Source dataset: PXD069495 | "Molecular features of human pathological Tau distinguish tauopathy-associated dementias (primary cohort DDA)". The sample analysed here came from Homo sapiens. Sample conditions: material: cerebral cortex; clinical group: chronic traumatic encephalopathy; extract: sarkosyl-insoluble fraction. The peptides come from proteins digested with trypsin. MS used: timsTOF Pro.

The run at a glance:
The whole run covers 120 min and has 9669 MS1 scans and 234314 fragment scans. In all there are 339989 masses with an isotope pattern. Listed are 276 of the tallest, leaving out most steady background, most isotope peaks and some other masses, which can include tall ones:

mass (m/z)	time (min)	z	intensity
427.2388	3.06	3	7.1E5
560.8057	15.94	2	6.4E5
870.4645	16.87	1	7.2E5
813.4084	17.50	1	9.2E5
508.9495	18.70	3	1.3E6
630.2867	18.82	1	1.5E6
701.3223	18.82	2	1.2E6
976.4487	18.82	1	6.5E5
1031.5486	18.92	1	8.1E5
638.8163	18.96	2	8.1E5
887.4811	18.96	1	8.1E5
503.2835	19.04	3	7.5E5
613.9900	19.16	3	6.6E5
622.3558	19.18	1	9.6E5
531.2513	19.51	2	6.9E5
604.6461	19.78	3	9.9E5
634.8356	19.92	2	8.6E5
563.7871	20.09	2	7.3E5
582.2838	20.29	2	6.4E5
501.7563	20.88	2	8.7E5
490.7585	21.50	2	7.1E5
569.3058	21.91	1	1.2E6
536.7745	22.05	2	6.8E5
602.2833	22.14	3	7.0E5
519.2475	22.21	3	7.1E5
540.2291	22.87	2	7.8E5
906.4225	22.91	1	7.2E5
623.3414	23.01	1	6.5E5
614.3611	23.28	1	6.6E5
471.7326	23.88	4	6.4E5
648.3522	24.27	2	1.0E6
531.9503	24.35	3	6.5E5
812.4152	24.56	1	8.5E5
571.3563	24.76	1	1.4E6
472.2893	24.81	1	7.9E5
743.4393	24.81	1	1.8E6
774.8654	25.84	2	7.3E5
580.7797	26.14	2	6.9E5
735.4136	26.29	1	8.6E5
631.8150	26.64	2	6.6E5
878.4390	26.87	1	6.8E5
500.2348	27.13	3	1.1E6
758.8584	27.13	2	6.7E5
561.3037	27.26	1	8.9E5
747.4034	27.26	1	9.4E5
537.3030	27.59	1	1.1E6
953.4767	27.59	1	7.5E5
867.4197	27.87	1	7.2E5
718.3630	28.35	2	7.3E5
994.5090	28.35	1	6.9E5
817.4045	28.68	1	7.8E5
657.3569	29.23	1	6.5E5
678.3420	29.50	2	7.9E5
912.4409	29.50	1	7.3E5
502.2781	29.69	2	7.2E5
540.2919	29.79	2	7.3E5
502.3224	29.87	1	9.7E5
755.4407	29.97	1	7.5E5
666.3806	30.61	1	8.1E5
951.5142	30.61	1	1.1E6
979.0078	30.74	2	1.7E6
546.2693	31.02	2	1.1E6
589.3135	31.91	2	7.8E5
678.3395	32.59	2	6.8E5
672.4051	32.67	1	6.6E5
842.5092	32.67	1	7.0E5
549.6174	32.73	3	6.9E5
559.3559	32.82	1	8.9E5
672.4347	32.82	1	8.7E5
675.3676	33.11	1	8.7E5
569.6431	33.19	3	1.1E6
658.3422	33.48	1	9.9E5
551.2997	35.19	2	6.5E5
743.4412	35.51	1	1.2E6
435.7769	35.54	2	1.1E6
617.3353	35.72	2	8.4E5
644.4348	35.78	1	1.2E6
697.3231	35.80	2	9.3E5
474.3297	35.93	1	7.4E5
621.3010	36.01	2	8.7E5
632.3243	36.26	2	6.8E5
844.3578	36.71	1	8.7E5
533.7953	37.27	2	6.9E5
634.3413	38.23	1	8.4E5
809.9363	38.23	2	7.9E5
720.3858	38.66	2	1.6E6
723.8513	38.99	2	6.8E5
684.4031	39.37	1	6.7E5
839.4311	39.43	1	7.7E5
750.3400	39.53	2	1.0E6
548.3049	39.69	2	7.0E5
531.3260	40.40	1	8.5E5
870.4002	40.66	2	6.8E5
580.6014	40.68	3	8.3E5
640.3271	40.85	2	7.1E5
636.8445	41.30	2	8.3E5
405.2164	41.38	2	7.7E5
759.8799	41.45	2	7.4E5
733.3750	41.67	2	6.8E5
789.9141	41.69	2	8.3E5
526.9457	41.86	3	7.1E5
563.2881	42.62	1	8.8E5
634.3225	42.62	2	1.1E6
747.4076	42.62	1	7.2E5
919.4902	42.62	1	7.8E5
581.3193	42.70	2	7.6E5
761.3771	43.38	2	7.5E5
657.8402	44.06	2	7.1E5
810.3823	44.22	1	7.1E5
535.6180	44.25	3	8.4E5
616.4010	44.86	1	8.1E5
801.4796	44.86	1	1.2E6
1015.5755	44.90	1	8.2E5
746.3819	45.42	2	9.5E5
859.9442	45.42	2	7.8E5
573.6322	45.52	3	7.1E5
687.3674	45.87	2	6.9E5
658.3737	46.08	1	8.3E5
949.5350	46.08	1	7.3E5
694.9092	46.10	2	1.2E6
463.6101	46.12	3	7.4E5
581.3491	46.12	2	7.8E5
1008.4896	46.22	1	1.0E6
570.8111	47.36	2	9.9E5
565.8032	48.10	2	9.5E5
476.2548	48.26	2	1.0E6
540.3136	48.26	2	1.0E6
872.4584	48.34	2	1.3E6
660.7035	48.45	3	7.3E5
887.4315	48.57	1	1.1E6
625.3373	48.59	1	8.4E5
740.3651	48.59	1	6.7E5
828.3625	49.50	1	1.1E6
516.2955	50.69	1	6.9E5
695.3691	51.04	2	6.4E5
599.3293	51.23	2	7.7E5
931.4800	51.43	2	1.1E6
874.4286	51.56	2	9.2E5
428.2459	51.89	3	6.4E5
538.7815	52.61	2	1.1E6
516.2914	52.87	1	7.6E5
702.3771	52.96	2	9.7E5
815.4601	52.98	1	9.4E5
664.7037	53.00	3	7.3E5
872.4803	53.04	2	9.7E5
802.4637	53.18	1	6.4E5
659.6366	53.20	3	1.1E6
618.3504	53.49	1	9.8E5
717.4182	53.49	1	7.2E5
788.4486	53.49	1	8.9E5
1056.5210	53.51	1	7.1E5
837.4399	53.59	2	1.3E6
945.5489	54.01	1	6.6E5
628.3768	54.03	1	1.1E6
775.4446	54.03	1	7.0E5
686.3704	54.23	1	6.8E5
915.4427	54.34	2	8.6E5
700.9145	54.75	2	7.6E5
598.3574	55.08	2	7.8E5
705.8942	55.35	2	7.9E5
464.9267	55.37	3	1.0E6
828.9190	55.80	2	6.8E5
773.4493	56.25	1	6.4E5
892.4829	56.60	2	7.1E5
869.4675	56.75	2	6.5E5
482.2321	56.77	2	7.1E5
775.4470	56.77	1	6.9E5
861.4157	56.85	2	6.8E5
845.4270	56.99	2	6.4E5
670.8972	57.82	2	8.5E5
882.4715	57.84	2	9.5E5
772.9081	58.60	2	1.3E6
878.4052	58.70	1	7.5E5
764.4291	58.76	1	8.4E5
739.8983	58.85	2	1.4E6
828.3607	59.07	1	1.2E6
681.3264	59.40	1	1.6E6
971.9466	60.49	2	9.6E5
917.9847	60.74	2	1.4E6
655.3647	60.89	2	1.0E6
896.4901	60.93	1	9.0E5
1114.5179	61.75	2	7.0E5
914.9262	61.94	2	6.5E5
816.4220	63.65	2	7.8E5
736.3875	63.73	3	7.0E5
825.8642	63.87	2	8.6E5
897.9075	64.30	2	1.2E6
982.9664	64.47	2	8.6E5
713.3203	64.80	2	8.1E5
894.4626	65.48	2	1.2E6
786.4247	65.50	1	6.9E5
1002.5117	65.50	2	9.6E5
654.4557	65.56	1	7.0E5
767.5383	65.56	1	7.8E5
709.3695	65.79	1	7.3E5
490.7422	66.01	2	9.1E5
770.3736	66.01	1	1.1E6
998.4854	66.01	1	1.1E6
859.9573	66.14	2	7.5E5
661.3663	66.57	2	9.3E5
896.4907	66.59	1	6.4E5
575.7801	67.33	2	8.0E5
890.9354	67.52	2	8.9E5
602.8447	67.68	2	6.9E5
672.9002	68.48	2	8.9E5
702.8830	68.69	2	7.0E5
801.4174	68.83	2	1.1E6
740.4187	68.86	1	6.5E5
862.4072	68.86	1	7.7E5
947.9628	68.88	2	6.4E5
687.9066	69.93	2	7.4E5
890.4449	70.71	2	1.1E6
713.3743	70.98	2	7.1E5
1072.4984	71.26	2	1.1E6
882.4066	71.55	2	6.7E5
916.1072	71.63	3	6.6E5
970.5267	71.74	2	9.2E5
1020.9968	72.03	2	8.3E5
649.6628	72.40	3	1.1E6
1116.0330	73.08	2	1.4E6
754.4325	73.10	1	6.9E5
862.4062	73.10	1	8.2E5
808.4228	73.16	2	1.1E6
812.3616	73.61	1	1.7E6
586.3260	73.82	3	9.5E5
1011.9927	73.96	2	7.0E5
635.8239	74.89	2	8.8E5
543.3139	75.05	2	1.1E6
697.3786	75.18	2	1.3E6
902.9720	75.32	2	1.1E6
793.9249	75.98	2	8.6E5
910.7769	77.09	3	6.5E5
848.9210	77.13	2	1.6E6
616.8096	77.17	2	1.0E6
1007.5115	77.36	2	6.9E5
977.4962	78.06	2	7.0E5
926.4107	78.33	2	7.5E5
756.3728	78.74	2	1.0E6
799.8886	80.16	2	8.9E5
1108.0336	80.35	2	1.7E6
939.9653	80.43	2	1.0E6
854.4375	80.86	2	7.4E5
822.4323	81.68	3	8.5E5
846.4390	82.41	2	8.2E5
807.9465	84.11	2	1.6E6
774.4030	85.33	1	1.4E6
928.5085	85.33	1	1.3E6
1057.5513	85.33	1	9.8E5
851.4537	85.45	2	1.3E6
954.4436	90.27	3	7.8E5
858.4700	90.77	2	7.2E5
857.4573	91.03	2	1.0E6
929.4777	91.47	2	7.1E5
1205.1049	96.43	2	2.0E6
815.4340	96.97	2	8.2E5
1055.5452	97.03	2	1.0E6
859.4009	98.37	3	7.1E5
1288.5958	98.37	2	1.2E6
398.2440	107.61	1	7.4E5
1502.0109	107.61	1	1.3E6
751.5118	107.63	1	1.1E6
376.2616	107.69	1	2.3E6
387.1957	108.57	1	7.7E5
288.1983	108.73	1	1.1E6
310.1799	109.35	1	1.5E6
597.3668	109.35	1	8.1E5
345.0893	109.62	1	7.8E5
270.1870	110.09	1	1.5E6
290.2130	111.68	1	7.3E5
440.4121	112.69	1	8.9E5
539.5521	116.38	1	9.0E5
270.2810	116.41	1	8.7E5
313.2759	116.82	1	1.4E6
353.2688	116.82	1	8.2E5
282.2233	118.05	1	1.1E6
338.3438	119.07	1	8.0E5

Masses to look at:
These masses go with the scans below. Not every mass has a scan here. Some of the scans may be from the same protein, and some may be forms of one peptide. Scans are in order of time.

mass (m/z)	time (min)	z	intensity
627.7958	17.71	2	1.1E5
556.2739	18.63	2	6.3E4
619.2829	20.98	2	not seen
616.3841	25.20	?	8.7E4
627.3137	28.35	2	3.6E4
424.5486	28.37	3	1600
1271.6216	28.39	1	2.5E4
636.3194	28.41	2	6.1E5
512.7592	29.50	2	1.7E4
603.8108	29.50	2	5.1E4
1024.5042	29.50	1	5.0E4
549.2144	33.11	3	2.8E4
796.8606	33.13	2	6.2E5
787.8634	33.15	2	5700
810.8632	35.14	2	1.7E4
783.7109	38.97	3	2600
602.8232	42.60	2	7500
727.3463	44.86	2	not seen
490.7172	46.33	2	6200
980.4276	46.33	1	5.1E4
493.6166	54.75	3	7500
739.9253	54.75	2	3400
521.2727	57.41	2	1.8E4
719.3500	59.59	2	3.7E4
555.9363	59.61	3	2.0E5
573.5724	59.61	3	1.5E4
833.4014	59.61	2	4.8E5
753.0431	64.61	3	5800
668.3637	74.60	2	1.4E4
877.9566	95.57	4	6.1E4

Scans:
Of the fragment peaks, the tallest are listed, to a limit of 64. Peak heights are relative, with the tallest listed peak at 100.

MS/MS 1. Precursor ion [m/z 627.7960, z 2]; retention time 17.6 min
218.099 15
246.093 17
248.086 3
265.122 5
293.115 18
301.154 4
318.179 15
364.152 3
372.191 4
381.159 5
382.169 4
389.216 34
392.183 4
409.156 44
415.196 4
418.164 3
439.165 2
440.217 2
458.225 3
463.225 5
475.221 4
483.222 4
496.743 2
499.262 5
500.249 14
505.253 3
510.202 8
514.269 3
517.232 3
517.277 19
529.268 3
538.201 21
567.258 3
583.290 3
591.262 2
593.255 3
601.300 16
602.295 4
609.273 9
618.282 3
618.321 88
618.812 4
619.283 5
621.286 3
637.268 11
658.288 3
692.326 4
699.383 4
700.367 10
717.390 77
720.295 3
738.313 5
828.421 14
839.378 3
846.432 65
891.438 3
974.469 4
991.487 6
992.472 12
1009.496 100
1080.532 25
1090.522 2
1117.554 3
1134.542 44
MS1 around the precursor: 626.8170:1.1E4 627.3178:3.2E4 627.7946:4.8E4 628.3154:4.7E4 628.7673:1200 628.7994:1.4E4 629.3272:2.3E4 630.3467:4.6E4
Marked peaks: 318.179 = y3, 389.216 = y4, 517.277 = y5, 618.321 = y6, 717.390 = y7, 846.432 = y8, 1009.496 = y9, 505.253 = y9++, 1080.532 = y10, 246.093 = b2, 409.156 = b3, 538.201 = b4, 637.268 = b5, 738.313 = b6, 301.154 = y3-NH3, 372.191 = y4-NH3, 500.249 = y5-NH3, 601.300 = y6-NH3, 699.383 = y7-H2O, 700.367 = y7-NH3, 828.421 = y8-H2O, 991.487 = y9-H2O, 992.472 = y9-NH3, 496.743 = y9-NH3++, 720.295 = b6-H2O, 218.099 = a2, 381.159 = a3, 510.202 = a4, 609.273 = a5, 619.283 = precursor-NH3++, 265.122 = int. YE-CO, 293.115 = int. YE, 364.152 = int. AYE, 392.183 = int. YEV, 415.196 = int. TQAN, 458.225 = int. EVTQ
Interpretation: C[Propionamide]AYEVTQANGK
Chance of being right: 0.99
Protein: Syntaxin-binding protein 1 (STXBP1, P61764)

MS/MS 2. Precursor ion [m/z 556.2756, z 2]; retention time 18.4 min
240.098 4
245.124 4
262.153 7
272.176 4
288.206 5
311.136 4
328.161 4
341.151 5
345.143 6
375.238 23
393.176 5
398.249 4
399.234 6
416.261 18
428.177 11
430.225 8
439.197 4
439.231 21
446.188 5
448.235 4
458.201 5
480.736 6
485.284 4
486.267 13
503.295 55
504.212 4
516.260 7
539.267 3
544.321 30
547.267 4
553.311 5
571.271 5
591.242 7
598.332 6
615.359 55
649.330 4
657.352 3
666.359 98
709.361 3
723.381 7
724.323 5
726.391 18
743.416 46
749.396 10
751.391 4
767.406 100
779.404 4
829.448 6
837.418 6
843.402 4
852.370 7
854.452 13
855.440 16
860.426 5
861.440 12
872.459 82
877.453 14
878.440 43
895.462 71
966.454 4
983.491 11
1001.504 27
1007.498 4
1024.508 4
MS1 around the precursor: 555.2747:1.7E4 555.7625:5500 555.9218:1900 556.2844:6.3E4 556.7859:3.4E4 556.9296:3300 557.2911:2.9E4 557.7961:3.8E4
Marked peaks: 262.153 = y2, 375.238 = y3, 503.295 = y4, 666.359 = y5, 767.406 = y6, 895.462 = y7, 448.235 = y7++, 1024.508 = y8, 345.143 = b3, 446.188 = b4, 245.124 = y2-NH3, 485.284 = y4-H2O, 486.267 = y4-NH3, 649.330 = y5-NH3, 749.396 = y6-H2O, 877.453 = y7-H2O, 878.440 = y7-NH3, 439.231 = y7-H2O++, 1007.498 = y8-NH3, 428.177 = b4-H2O, 591.242 = b5-H2O, 547.267 = precursor-H2O++, 393.176 = int. QTY
Interpretation: SEQTYQLSR
Chance of being right: 0.99
Protein: Syntaxin-binding protein 1 (STXBP1, P61764)

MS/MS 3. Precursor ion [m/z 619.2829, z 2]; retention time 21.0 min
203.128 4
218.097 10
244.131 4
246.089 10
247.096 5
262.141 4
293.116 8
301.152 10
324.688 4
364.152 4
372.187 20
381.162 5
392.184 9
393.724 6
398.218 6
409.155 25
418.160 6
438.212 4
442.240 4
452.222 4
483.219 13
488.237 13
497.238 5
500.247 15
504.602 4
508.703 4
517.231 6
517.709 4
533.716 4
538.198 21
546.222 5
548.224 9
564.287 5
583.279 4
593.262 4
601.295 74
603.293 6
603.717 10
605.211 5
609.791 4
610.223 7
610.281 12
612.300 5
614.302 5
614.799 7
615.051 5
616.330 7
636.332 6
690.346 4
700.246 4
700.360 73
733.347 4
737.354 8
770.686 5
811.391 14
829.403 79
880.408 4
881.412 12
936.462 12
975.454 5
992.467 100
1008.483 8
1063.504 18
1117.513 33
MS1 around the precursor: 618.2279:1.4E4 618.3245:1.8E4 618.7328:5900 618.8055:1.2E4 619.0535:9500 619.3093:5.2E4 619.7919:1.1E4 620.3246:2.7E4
Compared with scan 1, this peptide measures about 17.03 Da lighter. Shared peaks include scan 1's b2, b3 and b4. Shifted by that mass: that scan's y3 to 301.152, y4 to 372.187, y5 to 500.247, y6 to 601.295, y7 to 700.360.
Marked peaks: 301.152 = y3, 372.187 = y4, 500.247 = y5, 601.295 = y6, 700.360 = y7, 829.403 = y8, 992.467 = y9, 1063.504 = y10, 246.089 = b2, 409.155 = b3, 538.198 = b4, 483.219 = y5-NH3, 583.279 = y6-H2O, 811.391 = y8-H2O, 975.454 = y9-NH3, 218.097 = a2, 381.162 = a3, 610.281 = precursor-H2O++, 364.152 = int. AYE, 392.184 = int. YEV
Interpretation: C[Propionamide]AYEVTQAN[Ammonia-loss]GK
Chance of being right: 0.70
Protein: Syntaxin-binding protein 1 (STXBP1, P61764), if the peptide is right

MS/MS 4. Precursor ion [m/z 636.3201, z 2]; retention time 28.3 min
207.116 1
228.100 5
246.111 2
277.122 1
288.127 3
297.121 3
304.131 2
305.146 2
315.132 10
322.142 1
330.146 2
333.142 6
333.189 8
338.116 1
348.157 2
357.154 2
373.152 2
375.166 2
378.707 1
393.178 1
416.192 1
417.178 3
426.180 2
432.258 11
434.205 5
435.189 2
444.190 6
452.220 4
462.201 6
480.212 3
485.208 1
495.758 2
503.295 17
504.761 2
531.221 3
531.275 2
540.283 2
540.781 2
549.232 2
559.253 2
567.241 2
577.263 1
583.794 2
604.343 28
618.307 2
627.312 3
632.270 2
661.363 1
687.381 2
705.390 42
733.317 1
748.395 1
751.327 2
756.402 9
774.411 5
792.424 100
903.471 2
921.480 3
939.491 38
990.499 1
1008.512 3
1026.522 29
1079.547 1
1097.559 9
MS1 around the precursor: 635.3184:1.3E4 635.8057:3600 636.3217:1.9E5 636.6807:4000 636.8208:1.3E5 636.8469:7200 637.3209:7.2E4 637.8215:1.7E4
Marked peaks: 333.189 = y3, 432.258 = y4, 503.295 = y5, 604.343 = y6, 705.390 = y7, 792.424 = y8, 939.491 = y9, 1026.522 = y10, 1097.559 = y11, 246.111 = b3, 333.142 = b4, 480.212 = b5, 567.241 = b6, 687.381 = y7-H2O, 774.411 = y8-H2O, 921.480 = y9-H2O, 1008.512 = y10-H2O, 504.761 = y10-H2O++, 1079.547 = y11-H2O, 540.283 = y11-H2O++, 583.794 = y12-H2O++, 228.100 = b3-H2O, 315.132 = b4-H2O, 462.201 = b5-H2O, 549.232 = b6-H2O, 751.327 = b8-H2O, 305.146 = a4, 627.312 = precursor-H2O++, 304.131 = int. SFS-H2O, 322.142 = int. SFS, 393.178 = int. SASF, 540.781 = y11-H2O++ isotope
Interpretation: SSASFSTTAVSAR
Chance of being right: 0.99
Protein: Syntaxin-binding protein 1 (STXBP1, P61764)

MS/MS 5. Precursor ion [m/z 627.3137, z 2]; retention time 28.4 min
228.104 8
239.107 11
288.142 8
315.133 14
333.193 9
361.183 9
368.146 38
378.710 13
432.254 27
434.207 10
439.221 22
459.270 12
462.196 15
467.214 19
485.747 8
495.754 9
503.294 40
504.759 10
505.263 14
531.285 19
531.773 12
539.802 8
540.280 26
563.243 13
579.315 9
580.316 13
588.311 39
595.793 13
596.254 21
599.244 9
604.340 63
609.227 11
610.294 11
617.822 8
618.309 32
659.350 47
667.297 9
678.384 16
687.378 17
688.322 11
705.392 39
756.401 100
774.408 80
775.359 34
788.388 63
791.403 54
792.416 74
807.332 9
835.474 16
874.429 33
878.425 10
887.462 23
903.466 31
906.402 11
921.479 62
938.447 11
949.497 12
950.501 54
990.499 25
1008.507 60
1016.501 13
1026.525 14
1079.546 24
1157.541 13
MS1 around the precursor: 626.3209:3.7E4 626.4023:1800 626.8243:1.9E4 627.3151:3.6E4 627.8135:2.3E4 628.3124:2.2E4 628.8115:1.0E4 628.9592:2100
Compared with scan 4, the neutral mass is about 18.01 Da lighter. The peaks in common include that scan's y3, y4, y5, y6 and y7. Moved by the same mass: that scan's y8 to 774.408, y9 to 921.479, y10 to 1008.507, y11 to 1079.546.
Marked peaks: 333.193 = y3, 432.254 = y4, 503.294 = y5, 604.340 = y6, 705.392 = y7, 774.408 = y8, 921.479 = y9, 1008.507 = y10, 504.759 = y10++, 1079.546 = y11, 540.280 = y11++, 687.378 = y7-H2O, 756.401 = y8-H2O, 378.710 = y8-H2O++, 903.466 = y9-H2O, 990.499 = y10-H2O, 495.754 = y10-H2O++, 315.133 = b4-H2O, 462.196 = b5-H2O, 618.309 = precursor-H2O++
Interpretation: SSASFS[Dehydrated]TTAVSAR
Chance of being right: 0.65
Other candidates: SSASFST[Dehydrated]TAVSAR, probability 0.25
Positional isomers that this scan does not fully resolve.
Protein: Syntaxin-binding protein 1 (STXBP1, P61764)

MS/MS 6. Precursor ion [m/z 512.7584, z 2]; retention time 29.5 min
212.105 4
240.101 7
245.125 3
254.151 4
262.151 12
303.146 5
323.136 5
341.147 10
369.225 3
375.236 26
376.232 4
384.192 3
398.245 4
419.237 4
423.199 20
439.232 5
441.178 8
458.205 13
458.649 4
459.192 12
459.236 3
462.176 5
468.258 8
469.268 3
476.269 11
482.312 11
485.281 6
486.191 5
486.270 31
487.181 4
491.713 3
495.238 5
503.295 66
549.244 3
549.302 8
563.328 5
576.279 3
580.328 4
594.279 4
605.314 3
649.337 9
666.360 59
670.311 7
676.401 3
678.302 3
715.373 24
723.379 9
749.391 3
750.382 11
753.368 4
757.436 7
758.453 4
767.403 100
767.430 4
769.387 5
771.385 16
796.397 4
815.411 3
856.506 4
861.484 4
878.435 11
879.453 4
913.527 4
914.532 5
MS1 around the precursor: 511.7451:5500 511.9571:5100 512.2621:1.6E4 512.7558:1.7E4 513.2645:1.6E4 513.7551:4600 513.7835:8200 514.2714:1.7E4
Relative to scan 2, the neutral mass is about 87.03 Da lighter. The peaks in common include that scan's y2, y3, y4, y5 and y6.
Marked peaks: 262.151 = y2, 375.236 = y3, 503.295 = y4, 666.360 = y5, 767.403 = y6, 245.125 = y2-NH3, 485.281 = y4-H2O, 486.270 = y4-NH3, 649.337 = y5-NH3, 749.391 = y6-H2O, 750.382 = y6-NH3, 878.435 = y7-NH3, 439.232 = y7-H2O++, 240.101 = b2-H2O, 341.147 = b3-H2O
Interpretation: EQTYQLSR
Chance of being right: 0.99
Protein: Syntaxin-binding protein 1 (STXBP1, P61764)

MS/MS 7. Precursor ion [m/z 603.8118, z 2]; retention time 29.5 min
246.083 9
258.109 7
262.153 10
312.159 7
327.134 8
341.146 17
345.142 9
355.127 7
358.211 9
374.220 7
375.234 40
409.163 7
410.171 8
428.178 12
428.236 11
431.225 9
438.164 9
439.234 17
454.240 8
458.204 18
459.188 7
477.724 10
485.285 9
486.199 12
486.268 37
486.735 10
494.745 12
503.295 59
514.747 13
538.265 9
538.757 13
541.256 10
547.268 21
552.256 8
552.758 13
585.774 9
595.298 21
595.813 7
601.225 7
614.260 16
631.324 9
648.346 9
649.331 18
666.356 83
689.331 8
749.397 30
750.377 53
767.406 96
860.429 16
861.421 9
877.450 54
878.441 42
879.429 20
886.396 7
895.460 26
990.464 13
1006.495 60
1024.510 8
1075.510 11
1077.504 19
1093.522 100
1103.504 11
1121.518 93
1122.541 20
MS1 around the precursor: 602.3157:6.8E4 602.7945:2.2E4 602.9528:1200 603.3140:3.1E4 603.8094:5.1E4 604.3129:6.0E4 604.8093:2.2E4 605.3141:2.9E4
Marked peaks: 262.153 = y2, 375.234 = y3, 503.295 = y4, 666.356 = y5, 767.406 = y6, 895.460 = y7, 1024.510 = y8, 1093.522 = y9, 547.268 = y9++, 312.159 = b3, 541.256 = b5, 358.211 = y3-NH3, 485.285 = y4-H2O, 486.268 = y4-NH3, 648.346 = y5-H2O, 649.331 = y5-NH3, 749.397 = y6-H2O, 750.377 = y6-NH3, 877.450 = y7-H2O, 878.441 = y7-NH3, 439.234 = y7-H2O++, 1006.495 = y8-H2O, 1075.510 = y9-H2O, 538.265 = y9-H2O++, 538.757 = y9-NH3++, 595.298 = precursor-NH3++, 258.109 = int. EQ, 428.178 = int. S[Dehydrated]EQT
Interpretation: IS[Dehydrated]EQTYQLSR
Chance of being right: 0.40
Other candidates: ISE[Dehydrated]QTYQLSR, probability 0.35; ISEQT[Dehydrated]YQLSR, probability 0.10
Positional isomers that this scan does not fully resolve.
Protein: Syntaxin-binding protein 1 (STXBP1, P61764)

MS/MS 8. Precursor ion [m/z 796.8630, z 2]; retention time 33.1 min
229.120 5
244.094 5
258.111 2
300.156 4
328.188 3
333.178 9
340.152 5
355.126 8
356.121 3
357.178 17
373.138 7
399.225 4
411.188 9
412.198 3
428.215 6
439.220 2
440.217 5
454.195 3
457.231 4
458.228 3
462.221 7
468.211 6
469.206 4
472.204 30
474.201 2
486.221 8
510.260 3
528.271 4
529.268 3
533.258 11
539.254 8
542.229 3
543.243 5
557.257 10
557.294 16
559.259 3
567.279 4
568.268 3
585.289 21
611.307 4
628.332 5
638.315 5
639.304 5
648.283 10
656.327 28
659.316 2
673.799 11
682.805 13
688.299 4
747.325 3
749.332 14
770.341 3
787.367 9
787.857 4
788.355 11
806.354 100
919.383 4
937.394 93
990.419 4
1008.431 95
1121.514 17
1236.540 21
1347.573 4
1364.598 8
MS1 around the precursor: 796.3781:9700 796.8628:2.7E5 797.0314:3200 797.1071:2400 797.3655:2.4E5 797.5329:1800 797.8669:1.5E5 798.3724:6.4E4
Marked peaks: 333.178 = y3, 462.221 = y4, 533.258 = y5, 648.283 = y6, 749.332 = y7, 806.354 = y8, 937.394 = y9, 469.206 = y9++, 1008.431 = y10, 1121.514 = y11, 1236.540 = y12, 1364.598 = y13, 682.805 = y13++, 747.325 = y14++, 229.120 = b2, 357.178 = b3, 472.204 = b4, 585.289 = b5, 656.327 = b6, 787.367 = b7, 919.383 = y9-H2O, 990.419 = y10-H2O, 1347.573 = y13-NH3, 673.799 = y13-H2O++, 340.152 = b3-NH3, 454.195 = b4-H2O, 567.279 = b5-H2O, 568.268 = b5-NH3, 638.315 = b6-H2O, 639.304 = b6-NH3, 770.341 = b7-NH3, 557.294 = a5, 628.332 = a6, 787.857 = precursor-H2O++, 244.094 = int. QD, 258.111 = int. EQ, 300.156 = int. DLA, 355.126 = int. EQD-H2O, 373.138 = int. EQD, 428.215 = int. QDLA, 486.221 = int. EQDL
Interpretation: VEQDLAMGTDAEGEK
Chance of being right: 0.99
Protein: Syntaxin-binding protein 1 (STXBP1, P61764)

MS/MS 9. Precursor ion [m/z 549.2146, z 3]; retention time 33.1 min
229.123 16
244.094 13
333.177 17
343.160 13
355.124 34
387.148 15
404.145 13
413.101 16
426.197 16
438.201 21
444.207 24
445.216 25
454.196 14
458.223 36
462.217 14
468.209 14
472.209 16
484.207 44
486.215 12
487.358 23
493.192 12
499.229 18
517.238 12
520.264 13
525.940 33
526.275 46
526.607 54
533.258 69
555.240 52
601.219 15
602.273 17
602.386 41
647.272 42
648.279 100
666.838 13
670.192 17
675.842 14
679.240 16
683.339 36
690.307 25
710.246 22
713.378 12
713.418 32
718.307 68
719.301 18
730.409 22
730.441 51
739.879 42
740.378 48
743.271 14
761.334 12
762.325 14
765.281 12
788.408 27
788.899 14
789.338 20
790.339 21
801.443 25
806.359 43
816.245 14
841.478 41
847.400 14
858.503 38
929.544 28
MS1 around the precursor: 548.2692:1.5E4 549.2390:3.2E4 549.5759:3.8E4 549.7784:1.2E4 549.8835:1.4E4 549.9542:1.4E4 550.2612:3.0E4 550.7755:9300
Marked peaks: 333.177 = y3, 462.217 = y4, 533.258 = y5, 648.279 = y6, 806.359 = y8, 444.207 = y4-H2O, 789.338 = y8-NH3, 765.281 = y14-NH3++
Interpretation: VEQDLAMGTDAEGEK and an iron(III) ion in place of three protons (+52.911 Da), position not fixed by the fragments
Chance of being right: 0.40
Protein: Syntaxin-binding protein 1 (STXBP1, P61764), if the peptide is right

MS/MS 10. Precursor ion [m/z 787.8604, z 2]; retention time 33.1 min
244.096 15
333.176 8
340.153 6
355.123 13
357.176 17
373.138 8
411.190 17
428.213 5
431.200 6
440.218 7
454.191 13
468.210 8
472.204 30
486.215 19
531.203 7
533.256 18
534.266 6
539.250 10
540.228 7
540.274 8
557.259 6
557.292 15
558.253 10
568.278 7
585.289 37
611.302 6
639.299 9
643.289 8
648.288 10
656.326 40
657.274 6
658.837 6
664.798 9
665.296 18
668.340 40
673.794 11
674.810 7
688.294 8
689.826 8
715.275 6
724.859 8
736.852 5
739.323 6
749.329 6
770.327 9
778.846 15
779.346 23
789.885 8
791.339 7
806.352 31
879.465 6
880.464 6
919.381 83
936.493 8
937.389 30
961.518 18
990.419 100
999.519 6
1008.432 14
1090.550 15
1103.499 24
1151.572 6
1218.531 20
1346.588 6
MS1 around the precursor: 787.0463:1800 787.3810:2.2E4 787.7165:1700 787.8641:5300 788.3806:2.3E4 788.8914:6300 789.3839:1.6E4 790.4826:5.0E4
Relative to scan 8, this peptide measures about 18.01 Da lighter. The peaks in common include scan 8's b3, b4, b5, b6, y3, y5 and y6. Shifted by that mass: scan 8's y9 to 919.381, y10 to 990.419, y11 to 1103.499, y12 to 1218.531, y13 to 1346.588.
Marked peaks: 333.176 = y3, 533.256 = y5, 648.288 = y6, 919.381 = y9, 990.419 = y10, 1103.499 = y11, 1218.531 = y12, 1346.588 = y13, 673.794 = y13++, 357.176 = b3, 472.204 = b4, 585.289 = b5, 656.326 = b6, 664.798 = y13-H2O++, 340.153 = b3-NH3, 454.191 = b4-H2O, 639.299 = b6-NH3, 557.292 = a5, 778.846 = precursor-H2O++, 779.346 = precursor-NH3++, 355.123 = int. EQD-H2O, 373.138 = int. EQD, 428.213 = int. QDLA, 486.215 = int. EQDL
Interpretation: VEQDLAMGT[Dehydrated]DAEGEK
Chance of being right: 0.50
Other candidates: VEQDLAMGTD[Dehydrated]AEGEK, probability 0.05
Positional isomers that this scan does not fully resolve.
Protein: Syntaxin-binding protein 1 (STXBP1, P61764), if the peptide is right

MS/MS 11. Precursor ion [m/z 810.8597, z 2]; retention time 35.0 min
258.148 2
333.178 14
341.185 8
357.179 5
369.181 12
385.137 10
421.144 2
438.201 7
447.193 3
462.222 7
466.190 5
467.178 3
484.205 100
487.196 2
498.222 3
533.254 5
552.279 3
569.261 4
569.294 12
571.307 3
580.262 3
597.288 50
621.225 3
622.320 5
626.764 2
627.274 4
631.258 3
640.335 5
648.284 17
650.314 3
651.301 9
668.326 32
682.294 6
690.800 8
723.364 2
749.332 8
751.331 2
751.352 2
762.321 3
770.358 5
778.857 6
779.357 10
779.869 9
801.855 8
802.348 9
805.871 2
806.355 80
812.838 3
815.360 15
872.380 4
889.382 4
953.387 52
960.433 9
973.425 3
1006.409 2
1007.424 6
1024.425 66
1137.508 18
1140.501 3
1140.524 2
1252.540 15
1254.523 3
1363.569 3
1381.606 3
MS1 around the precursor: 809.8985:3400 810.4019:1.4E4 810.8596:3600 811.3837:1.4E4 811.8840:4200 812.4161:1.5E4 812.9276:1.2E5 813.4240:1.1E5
Marked peaks: -
Interpretation: unassigned

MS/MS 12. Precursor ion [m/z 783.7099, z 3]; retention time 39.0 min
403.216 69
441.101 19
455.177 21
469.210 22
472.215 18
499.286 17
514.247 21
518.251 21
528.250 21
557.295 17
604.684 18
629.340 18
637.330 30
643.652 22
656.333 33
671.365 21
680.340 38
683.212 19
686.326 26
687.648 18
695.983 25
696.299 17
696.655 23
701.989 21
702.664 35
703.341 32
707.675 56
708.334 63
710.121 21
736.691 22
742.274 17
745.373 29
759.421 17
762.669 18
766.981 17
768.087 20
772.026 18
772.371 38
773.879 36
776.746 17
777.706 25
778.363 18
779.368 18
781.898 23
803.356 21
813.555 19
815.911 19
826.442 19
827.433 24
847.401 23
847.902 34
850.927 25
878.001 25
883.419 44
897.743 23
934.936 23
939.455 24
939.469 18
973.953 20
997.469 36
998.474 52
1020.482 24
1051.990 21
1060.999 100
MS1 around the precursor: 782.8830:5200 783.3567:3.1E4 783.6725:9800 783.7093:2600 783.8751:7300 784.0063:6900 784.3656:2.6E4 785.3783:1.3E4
Relative to scan 8, the neutral mass is about 756.40 Da heavier. Shared peaks include that scan's b6. Shifted by that mass, divided by the ion's charge: that scan's y9++ to 847.401 (y15++ here), y13++ to 1060.999 (y19++ here).
Marked peaks: 403.216 = y3, 759.421 = y6, 637.330 = y11++, 745.373 = y13++, 773.879 = y14++, 847.401 = y15++, 939.455 = y17++, 1060.999 = y19++, 656.333 = b6, 803.356 = b7, 973.953 = b18++, 686.326 = y12-NH3++, 1051.990 = y19-H2O++, 455.177 = b4-NH3, 777.706 = precursor-H2O+++, 847.902 = y15++ isotope
Interpretation: VEQDLAM[Oxidation]GTDAEGEKIKDPMR
Chance of being right: 0.90
Protein: Syntaxin-binding protein 1 (STXBP1, P61764)

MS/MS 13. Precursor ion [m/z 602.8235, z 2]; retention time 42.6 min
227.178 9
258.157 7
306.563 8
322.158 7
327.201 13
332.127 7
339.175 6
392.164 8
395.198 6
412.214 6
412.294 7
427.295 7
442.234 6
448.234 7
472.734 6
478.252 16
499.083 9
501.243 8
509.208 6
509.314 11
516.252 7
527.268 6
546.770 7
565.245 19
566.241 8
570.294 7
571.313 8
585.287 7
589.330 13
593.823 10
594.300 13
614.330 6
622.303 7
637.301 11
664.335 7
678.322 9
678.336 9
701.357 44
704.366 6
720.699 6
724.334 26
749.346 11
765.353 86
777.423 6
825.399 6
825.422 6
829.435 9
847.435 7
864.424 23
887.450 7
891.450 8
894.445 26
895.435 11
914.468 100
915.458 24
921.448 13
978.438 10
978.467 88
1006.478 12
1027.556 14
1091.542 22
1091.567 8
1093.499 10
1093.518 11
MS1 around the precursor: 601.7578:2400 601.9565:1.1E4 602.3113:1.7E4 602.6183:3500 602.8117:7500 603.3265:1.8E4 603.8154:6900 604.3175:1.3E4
Marked peaks: 322.158 = y2, 565.245 = y4, 678.322 = y5, 765.353 = y6, 864.424 = y7, 921.448 = y8, 978.467 = y9, 1091.542 = y10, 227.178 = b2, 258.157 = y2-CH4SO, 501.243 = y4-CH4SO, 614.330 = y5-CH4SO, 701.357 = y6-CH4SO, 914.468 = y9-CH4SO, 1027.556 = y10-CH4SO, 509.314 = b6-H2O, 593.823 = precursor-H2O++, 594.300 = precursor-NH3++, 327.201 = int. LGGV
Interpretation: ILGGVSLNEM[Oxidation]R
Chance of being right: 0.99
Protein: Syntaxin-binding protein 1 (STXBP1, P61764)

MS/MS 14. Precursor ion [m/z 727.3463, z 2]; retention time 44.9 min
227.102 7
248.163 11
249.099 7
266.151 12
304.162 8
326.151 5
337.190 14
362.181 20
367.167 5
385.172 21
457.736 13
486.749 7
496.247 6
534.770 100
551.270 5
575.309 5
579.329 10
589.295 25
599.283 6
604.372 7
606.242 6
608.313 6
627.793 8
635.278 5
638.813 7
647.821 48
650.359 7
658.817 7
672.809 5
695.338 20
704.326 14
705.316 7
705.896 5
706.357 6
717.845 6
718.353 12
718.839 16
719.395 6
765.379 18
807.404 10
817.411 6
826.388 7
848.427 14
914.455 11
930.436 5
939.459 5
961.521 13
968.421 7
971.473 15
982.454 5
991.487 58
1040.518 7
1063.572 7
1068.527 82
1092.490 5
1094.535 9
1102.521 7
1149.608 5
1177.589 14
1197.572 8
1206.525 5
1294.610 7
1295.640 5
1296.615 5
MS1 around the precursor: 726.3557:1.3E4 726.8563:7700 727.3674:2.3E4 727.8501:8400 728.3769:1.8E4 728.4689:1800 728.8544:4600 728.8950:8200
Marked peaks: 248.163 = y2, 604.372 = y5, 719.395 = y6, 848.427 = y7, 961.521 = y8, 1177.589 = y10, 589.295 = y10++, 606.242 = b5, 1206.525 = b10, 695.338 = precursor-CH4SO++, 718.839 = precursor-NH3++
Interpretation: M[Oxidation]EDTIEDKLDTK
Chance of being right: 0.75
Protein: Syntaxin-binding protein 1 (STXBP1, P61764), if the peptide is right

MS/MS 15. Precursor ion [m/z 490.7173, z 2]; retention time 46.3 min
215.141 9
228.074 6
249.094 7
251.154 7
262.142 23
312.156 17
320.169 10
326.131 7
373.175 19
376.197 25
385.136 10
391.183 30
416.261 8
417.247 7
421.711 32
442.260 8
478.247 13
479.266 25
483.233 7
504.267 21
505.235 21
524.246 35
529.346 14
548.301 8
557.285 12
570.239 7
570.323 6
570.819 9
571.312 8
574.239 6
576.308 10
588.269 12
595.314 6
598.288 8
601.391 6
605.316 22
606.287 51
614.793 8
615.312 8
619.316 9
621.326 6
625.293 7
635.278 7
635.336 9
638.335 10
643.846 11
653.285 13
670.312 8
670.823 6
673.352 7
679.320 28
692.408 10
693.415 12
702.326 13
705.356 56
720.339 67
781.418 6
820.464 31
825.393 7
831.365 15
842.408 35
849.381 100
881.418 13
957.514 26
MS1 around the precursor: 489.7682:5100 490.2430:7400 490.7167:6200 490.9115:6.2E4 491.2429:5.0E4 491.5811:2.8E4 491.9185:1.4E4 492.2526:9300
Marked peaks: 262.142 = y2, 391.183 = y3, 504.267 = y4, 605.316 = y5, 720.339 = y6, 849.381 = y7, 373.175 = y3-H2O, 702.326 = y6-H2O, 831.365 = y7-H2O
Interpretation: MEDTIEDK
Chance of being right: 0.99
Protein: Syntaxin-binding protein 1 (STXBP1, P61764)

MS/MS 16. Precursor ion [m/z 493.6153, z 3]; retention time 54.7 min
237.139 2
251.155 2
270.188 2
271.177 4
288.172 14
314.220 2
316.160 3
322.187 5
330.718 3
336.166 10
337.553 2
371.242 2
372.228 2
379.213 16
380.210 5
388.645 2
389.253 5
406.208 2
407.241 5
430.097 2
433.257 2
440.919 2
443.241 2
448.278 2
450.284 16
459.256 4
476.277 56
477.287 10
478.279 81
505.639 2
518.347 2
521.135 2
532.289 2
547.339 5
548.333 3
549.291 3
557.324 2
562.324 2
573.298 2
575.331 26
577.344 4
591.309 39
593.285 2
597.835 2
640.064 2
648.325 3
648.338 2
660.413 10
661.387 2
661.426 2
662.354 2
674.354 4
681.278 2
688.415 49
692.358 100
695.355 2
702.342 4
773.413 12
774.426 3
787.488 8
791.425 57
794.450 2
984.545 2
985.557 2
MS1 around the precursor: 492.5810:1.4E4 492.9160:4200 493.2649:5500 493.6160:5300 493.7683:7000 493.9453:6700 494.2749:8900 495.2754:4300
Marked peaks: 389.253 = y3, 476.277 = y4, 591.309 = y5, 692.358 = y6, 791.425 = y7, 322.187 = b3, 379.213 = b4, 478.279 = b5, 575.331 = b6, 288.172 = b6++, 688.415 = b7, 787.488 = b8, 271.177 = y2-NH3, 371.242 = y3-H2O, 372.228 = y3-NH3, 459.256 = y4-NH3, 573.298 = y5-H2O, 674.354 = y6-H2O, 773.413 = y7-H2O, 984.545 = y9-NH3, 557.324 = b6-H2O, 985.557 = b10-H2O, 450.284 = a5, 547.339 = a6, 407.241 = int. HLGV
Interpretation: AHLGVPIVTDSTLR
Chance of being right: 0.99
Protein: Syntaxin-binding protein 1 (STXBP1, P61764)

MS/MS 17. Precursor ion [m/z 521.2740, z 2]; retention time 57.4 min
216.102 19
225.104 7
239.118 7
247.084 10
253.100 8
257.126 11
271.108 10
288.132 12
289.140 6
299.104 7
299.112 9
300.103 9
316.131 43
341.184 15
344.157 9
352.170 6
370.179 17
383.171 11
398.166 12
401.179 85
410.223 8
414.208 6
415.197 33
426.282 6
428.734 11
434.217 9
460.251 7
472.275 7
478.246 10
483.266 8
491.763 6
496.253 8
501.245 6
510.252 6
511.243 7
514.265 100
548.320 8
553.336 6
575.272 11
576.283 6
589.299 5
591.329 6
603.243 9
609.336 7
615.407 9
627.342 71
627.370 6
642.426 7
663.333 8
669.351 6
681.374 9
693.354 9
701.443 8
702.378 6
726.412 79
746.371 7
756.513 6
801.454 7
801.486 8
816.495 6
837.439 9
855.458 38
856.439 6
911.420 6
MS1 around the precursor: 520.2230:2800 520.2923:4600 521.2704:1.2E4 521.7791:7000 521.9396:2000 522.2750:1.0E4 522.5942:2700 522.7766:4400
Marked peaks: 257.126 = y2, 344.157 = y3, 401.179 = y4, 514.265 = y5, 627.342 = y6, 726.412 = y7, 855.458 = y8, 316.131 = b2, 415.197 = b3, 239.118 = y2-H2O, 383.171 = y4-H2O, 496.253 = y5-H2O, 609.336 = y6-H2O, 837.439 = y8-H2O, 288.132 = a2
Interpretation: WEVLIGSTH
Chance of being right: 0.99
Protein: Syntaxin-binding protein 1 (STXBP1, P61764)

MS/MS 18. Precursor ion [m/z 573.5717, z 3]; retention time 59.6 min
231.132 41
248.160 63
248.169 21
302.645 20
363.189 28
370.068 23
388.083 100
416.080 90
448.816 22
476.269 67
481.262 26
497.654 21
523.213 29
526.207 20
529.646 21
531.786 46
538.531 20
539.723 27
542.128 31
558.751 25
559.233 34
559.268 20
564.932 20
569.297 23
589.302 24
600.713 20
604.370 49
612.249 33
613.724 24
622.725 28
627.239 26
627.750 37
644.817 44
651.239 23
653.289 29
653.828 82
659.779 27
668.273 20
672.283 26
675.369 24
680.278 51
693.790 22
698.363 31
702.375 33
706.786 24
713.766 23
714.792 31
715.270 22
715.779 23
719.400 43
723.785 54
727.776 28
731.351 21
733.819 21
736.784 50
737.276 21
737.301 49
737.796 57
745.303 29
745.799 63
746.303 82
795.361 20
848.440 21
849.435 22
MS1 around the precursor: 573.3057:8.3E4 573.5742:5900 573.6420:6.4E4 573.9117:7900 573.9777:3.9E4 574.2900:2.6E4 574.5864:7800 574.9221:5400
Marked peaks: 248.160 = y2, 363.189 = y3, 476.269 = y4, 604.370 = y5, 719.400 = y6, 848.440 = y7, 481.262 = y8++, 531.786 = y9++, 589.302 = y10++, 680.278 = y11++, 745.799 = y12++, 231.132 = y2-NH3, 702.375 = y6-NH3, 736.784 = y12-H2O++, 737.276 = y12-NH3++, 727.776 = b12-NH3++, 746.303 = y12++ isotope
Interpretation: DIMEDTIEDKLDTK and an iron(III) ion in place of three protons (+52.911 Da), position not fixed by the fragments
Chance of being right: 0.90
Protein: Syntaxin-binding protein 1 (STXBP1, P61764)

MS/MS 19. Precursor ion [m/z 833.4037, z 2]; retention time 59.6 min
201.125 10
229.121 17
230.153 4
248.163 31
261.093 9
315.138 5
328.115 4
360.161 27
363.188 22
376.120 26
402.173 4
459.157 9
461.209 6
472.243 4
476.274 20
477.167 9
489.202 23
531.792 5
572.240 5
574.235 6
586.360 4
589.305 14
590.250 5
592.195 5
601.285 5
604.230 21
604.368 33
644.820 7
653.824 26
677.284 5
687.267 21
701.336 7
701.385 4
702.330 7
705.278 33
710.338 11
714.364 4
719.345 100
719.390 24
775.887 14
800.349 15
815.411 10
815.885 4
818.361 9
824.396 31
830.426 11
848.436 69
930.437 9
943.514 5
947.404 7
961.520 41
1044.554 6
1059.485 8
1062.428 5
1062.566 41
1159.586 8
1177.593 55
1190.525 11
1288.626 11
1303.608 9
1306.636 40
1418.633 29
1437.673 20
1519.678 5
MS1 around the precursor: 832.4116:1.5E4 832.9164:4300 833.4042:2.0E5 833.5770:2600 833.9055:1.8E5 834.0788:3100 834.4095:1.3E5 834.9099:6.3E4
Compared with scan 18, the neutral mass is about 52.90 Da lighter. Shared peaks include that scan's y2, y3, y4, y5, y6, y7, y9++ and y10++. Shifted by that mass, divided by the ion's charge: that scan's y11++ to 653.824, y12++ to 719.345.
Marked peaks: 248.163 = y2, 363.188 = y3, 476.274 = y4, 604.368 = y5, 719.390 = y6, 848.436 = y7, 961.520 = y8, 1062.566 = y9, 531.792 = y9++, 1177.593 = y10, 589.305 = y10++, 1306.636 = y11, 653.824 = y11++, 1437.673 = y12, 719.345 = y12++, 775.887 = y13++, 229.121 = b2, 360.161 = b3, 489.202 = b4, 604.230 = b5, 705.278 = b6, 818.361 = b7, 947.404 = b8, 1062.428 = b9, 1190.525 = b10, 1303.608 = b11, 1418.633 = b12, 1519.678 = b13, 230.153 = y2-H2O, 586.360 = y5-H2O, 701.385 = y6-H2O, 830.426 = y7-H2O, 943.514 = y8-H2O, 1044.554 = y9-H2O, 1159.586 = y10-H2O, 1288.626 = y11-H2O, 644.820 = y11-H2O++, 710.338 = y12-H2O++, 687.267 = b6-H2O, 800.349 = b7-H2O, 201.125 = a2, 461.209 = a4, 677.284 = a6, 824.396 = precursor-H2O++, 261.093 = int. ME, 376.120 = int. MED, 472.243 = int. DKLD, 477.167 = int. MEDT
Interpretation: DIMEDTIEDKLDTK
Chance of being right: 0.99
Protein: Syntaxin-binding protein 1 (STXBP1, P61764)

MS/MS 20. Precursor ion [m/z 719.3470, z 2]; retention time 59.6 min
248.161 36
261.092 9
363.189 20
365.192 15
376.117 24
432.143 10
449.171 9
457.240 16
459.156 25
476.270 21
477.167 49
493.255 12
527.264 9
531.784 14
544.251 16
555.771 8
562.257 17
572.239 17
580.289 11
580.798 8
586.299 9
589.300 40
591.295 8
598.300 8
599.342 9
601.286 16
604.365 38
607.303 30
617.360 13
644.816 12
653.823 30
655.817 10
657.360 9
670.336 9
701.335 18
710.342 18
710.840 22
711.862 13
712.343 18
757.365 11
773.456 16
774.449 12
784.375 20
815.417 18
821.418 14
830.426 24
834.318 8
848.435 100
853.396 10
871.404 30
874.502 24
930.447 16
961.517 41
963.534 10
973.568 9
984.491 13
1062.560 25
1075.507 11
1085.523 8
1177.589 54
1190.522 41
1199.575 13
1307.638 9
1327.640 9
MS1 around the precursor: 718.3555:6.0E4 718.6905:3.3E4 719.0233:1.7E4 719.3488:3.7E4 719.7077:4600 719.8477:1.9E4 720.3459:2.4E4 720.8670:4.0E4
Compared with scan 19, this peptide measures about 228.11 Da lighter. The two peak together, so the shorter may have broken off the longer in the ion source. Recurring here: that scan's y5, y7, y8, y9, y9++, y10, y10++ and y11++. Moved by the same mass: scan 19's b4 to 261.092 (b2 here), b5 to 376.117 (b3 here), b6 to 477.167 (b4 here), b9 to 834.318 (b7 here), b11 to 1075.507 (b9 here).
Marked peaks: 248.161 = y2, 363.189 = y3, 476.270 = y4, 604.365 = y5, 848.435 = y7, 961.517 = y8, 1062.560 = y9, 531.784 = y9++, 1177.589 = y10, 589.300 = y10++, 653.823 = y11++, 261.092 = b2, 376.117 = b3, 477.167 = b4, 834.318 = b7, 1075.507 = b9, 1190.522 = b10, 830.426 = y7-H2O, 580.289 = y10-H2O++, 644.816 = y11-H2O++, 459.156 = b4-H2O, 572.239 = b5-H2O, 449.171 = a4, 710.342 = precursor-H2O++, 710.840 = precursor-H2O++ isotope
Interpretation: MEDTIEDKLDTK
Chance of being right: 0.99
Protein: Syntaxin-binding protein 1 (STXBP1, P61764)

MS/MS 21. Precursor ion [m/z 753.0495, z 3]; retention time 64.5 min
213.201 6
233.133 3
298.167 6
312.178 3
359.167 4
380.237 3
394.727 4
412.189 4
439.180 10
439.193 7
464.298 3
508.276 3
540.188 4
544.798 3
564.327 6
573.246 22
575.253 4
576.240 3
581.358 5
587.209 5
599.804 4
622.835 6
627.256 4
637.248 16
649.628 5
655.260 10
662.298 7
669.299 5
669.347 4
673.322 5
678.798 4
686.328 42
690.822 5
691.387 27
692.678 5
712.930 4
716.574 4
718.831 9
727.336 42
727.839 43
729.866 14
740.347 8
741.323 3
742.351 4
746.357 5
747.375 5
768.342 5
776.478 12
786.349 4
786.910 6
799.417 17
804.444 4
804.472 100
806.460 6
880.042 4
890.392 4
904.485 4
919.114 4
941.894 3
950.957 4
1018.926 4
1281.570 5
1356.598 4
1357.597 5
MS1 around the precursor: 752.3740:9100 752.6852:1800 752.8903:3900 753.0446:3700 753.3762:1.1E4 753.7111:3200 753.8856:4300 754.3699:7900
Marked peaks: 573.246 = y5, 686.328 = y6, 799.417 = y7, 1356.598 = y12, 727.336 = y13++, 691.387 = b6, 804.472 = b7, 729.866 = b13++, 669.299 = y6-NH3, 776.478 = a7, 747.375 = precursor-NH3+++, 439.180 = int. PPED, 655.260 = int. PPEDSE, 727.839 = y13++ isotope, 1357.597 = y12 isotope
Interpretation: LIQHAQIPPEDSEIITNMAH
Chance of being right: 0.90
Protein: Syntaxin-binding protein 1 (STXBP1, P61764)

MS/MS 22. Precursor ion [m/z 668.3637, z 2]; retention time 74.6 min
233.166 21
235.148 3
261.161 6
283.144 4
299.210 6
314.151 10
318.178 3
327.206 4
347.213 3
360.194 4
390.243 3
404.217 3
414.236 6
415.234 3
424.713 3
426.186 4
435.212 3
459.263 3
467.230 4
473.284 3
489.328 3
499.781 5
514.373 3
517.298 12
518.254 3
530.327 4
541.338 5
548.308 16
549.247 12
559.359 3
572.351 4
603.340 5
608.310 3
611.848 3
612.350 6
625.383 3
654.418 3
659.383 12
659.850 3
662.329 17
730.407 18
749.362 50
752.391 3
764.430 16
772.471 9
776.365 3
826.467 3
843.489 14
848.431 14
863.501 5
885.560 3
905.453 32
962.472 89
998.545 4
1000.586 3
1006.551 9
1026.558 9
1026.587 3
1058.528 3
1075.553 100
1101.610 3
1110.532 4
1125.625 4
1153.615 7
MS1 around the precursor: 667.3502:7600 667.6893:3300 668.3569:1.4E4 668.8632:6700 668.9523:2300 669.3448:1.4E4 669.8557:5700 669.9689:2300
Marked peaks: 549.247 = y4, 662.329 = y5, 749.362 = y6, 848.431 = y7, 424.713 = y7++, 905.453 = y8, 962.472 = y9, 1075.553 = y10, 261.161 = b2, 1058.528 = y10-NH3, 233.166 = a2, 659.850 = precursor-NH3++, 414.236 = int. VSLN
Interpretation: FILGGVSLNEMR
Chance of being right: 0.99
Protein: Syntaxin-binding protein 1 (STXBP1, P61764)

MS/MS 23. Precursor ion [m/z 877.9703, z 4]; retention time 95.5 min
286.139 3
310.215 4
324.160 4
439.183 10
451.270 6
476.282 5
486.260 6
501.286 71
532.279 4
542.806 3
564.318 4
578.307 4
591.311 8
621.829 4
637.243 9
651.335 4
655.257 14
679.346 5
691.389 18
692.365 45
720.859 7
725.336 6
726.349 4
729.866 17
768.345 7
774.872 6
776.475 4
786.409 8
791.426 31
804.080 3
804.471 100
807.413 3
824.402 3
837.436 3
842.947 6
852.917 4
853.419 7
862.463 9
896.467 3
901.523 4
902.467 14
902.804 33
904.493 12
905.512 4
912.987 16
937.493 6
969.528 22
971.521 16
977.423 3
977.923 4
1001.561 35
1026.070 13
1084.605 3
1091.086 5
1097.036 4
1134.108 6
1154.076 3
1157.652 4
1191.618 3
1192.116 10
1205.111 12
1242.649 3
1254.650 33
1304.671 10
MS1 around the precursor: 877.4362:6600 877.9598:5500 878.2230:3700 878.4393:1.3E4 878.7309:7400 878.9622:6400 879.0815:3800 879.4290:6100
Against scan 21, the neutral mass is about 1251.73 Da heavier. Shared peaks include that scan's b6, b7 and b13++.
Marked peaks: 476.282 = y4, 591.311 = y5, 692.365 = y6, 791.426 = y7, 1001.561 = y9, 501.286 = y9++, 1157.652 = y11, 862.463 = y16++, 912.987 = y17++, 969.528 = y18++, 1026.070 = y19++, 1134.108 = y21++, 1191.618 = y22++, 1304.671 = y24++, 902.467 = y25+++, 691.389 = b6, 804.471 = b7, 901.523 = b8, 451.270 = b8++, 564.318 = b10++, 1242.649 = b11, 621.829 = b11++, 729.866 = b13++, 786.409 = b14++, 842.947 = b15++, 1205.111 = b22++, 1254.650 = b23++, 720.859 = b13-H2O++, 776.475 = a7, 310.215 = int. VPI, 439.183 = int. PPED, 655.257 = int. PPEDSE, 902.804 = y25+++ isotope
Interpretation: LIQHAQIPPEDSEIITNMAHLGVPIVTDSTLR
Chance of being right: 0.99
Protein: Syntaxin-binding protein 1 (STXBP1, P61764)

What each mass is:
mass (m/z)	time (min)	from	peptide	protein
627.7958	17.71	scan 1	C[Propionamide]AYEVTQANGK	STXBP1
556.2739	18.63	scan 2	SEQTYQLSR	STXBP1
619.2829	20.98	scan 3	C[Propionamide]AYEVTQAN[Ammonia-loss]GK (uncertain)	STXBP1, if the peptide is right
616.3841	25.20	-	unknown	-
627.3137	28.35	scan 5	SSASFS[Dehydrated]TTAVSAR (site uncertain)	STXBP1
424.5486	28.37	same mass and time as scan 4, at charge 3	SSASFSTTAVSAR	STXBP1
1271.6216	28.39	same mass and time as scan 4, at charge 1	SSASFSTTAVSAR	STXBP1
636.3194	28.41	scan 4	SSASFSTTAVSAR	STXBP1
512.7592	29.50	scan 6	EQTYQLSR	STXBP1
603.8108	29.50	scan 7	IS[Dehydrated]EQTYQLSR (site uncertain)	STXBP1
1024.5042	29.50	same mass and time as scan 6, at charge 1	EQTYQLSR	STXBP1
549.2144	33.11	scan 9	VEQDLAMGTDAEGEK plus an iron(III) ion in place of three protons (+52.911 Da), site not determined (only a guess)	STXBP1, if the peptide is right
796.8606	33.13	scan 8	VEQDLAMGTDAEGEK	STXBP1
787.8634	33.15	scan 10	VEQDLAMGT[Dehydrated]DAEGEK (uncertain)	STXBP1, if the peptide is right
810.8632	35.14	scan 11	unknown	-
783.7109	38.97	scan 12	VEQDLAM[Oxidation]GTDAEGEKIKDPMR	STXBP1
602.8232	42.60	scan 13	ILGGVSLNEM[Oxidation]R	STXBP1
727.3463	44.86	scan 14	M[Oxidation]EDTIEDKLDTK (uncertain)	STXBP1, if the peptide is right
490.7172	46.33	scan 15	MEDTIEDK	STXBP1
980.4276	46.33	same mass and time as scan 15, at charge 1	MEDTIEDK	STXBP1
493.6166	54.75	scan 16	AHLGVPIVTDSTLR	STXBP1
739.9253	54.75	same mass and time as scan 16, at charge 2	AHLGVPIVTDSTLR	STXBP1
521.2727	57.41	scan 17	WEVLIGSTH	STXBP1
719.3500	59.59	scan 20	MEDTIEDKLDTK	STXBP1
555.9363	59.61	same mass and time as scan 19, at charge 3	DIMEDTIEDKLDTK	STXBP1
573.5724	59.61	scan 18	DIMEDTIEDKLDTK plus an iron(III) ion in place of three protons (+52.911 Da), site not determined	STXBP1
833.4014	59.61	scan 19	DIMEDTIEDKLDTK	STXBP1
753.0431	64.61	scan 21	LIQHAQIPPEDSEIITNMAH	STXBP1
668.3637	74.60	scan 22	FILGGVSLNEMR	STXBP1
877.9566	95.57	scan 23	LIQHAQIPPEDSEIITNMAHLGVPIVTDSTLR	STXBP1

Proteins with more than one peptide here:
- Scans 1, 2, 4, 5, 6, 7, 8, 12, 13, 15, 16, 17, 18, 19, 20, 21, 22 and 23: 16 peptides of Syntaxin-binding protein 1 (STXBP1, P61764). These scans cover residues 368-388, 426-457, 468-477, 484-497, 506-518 and 540-571 of its 594 residues. Scans 3, 9, 10 and 14 may belong here too.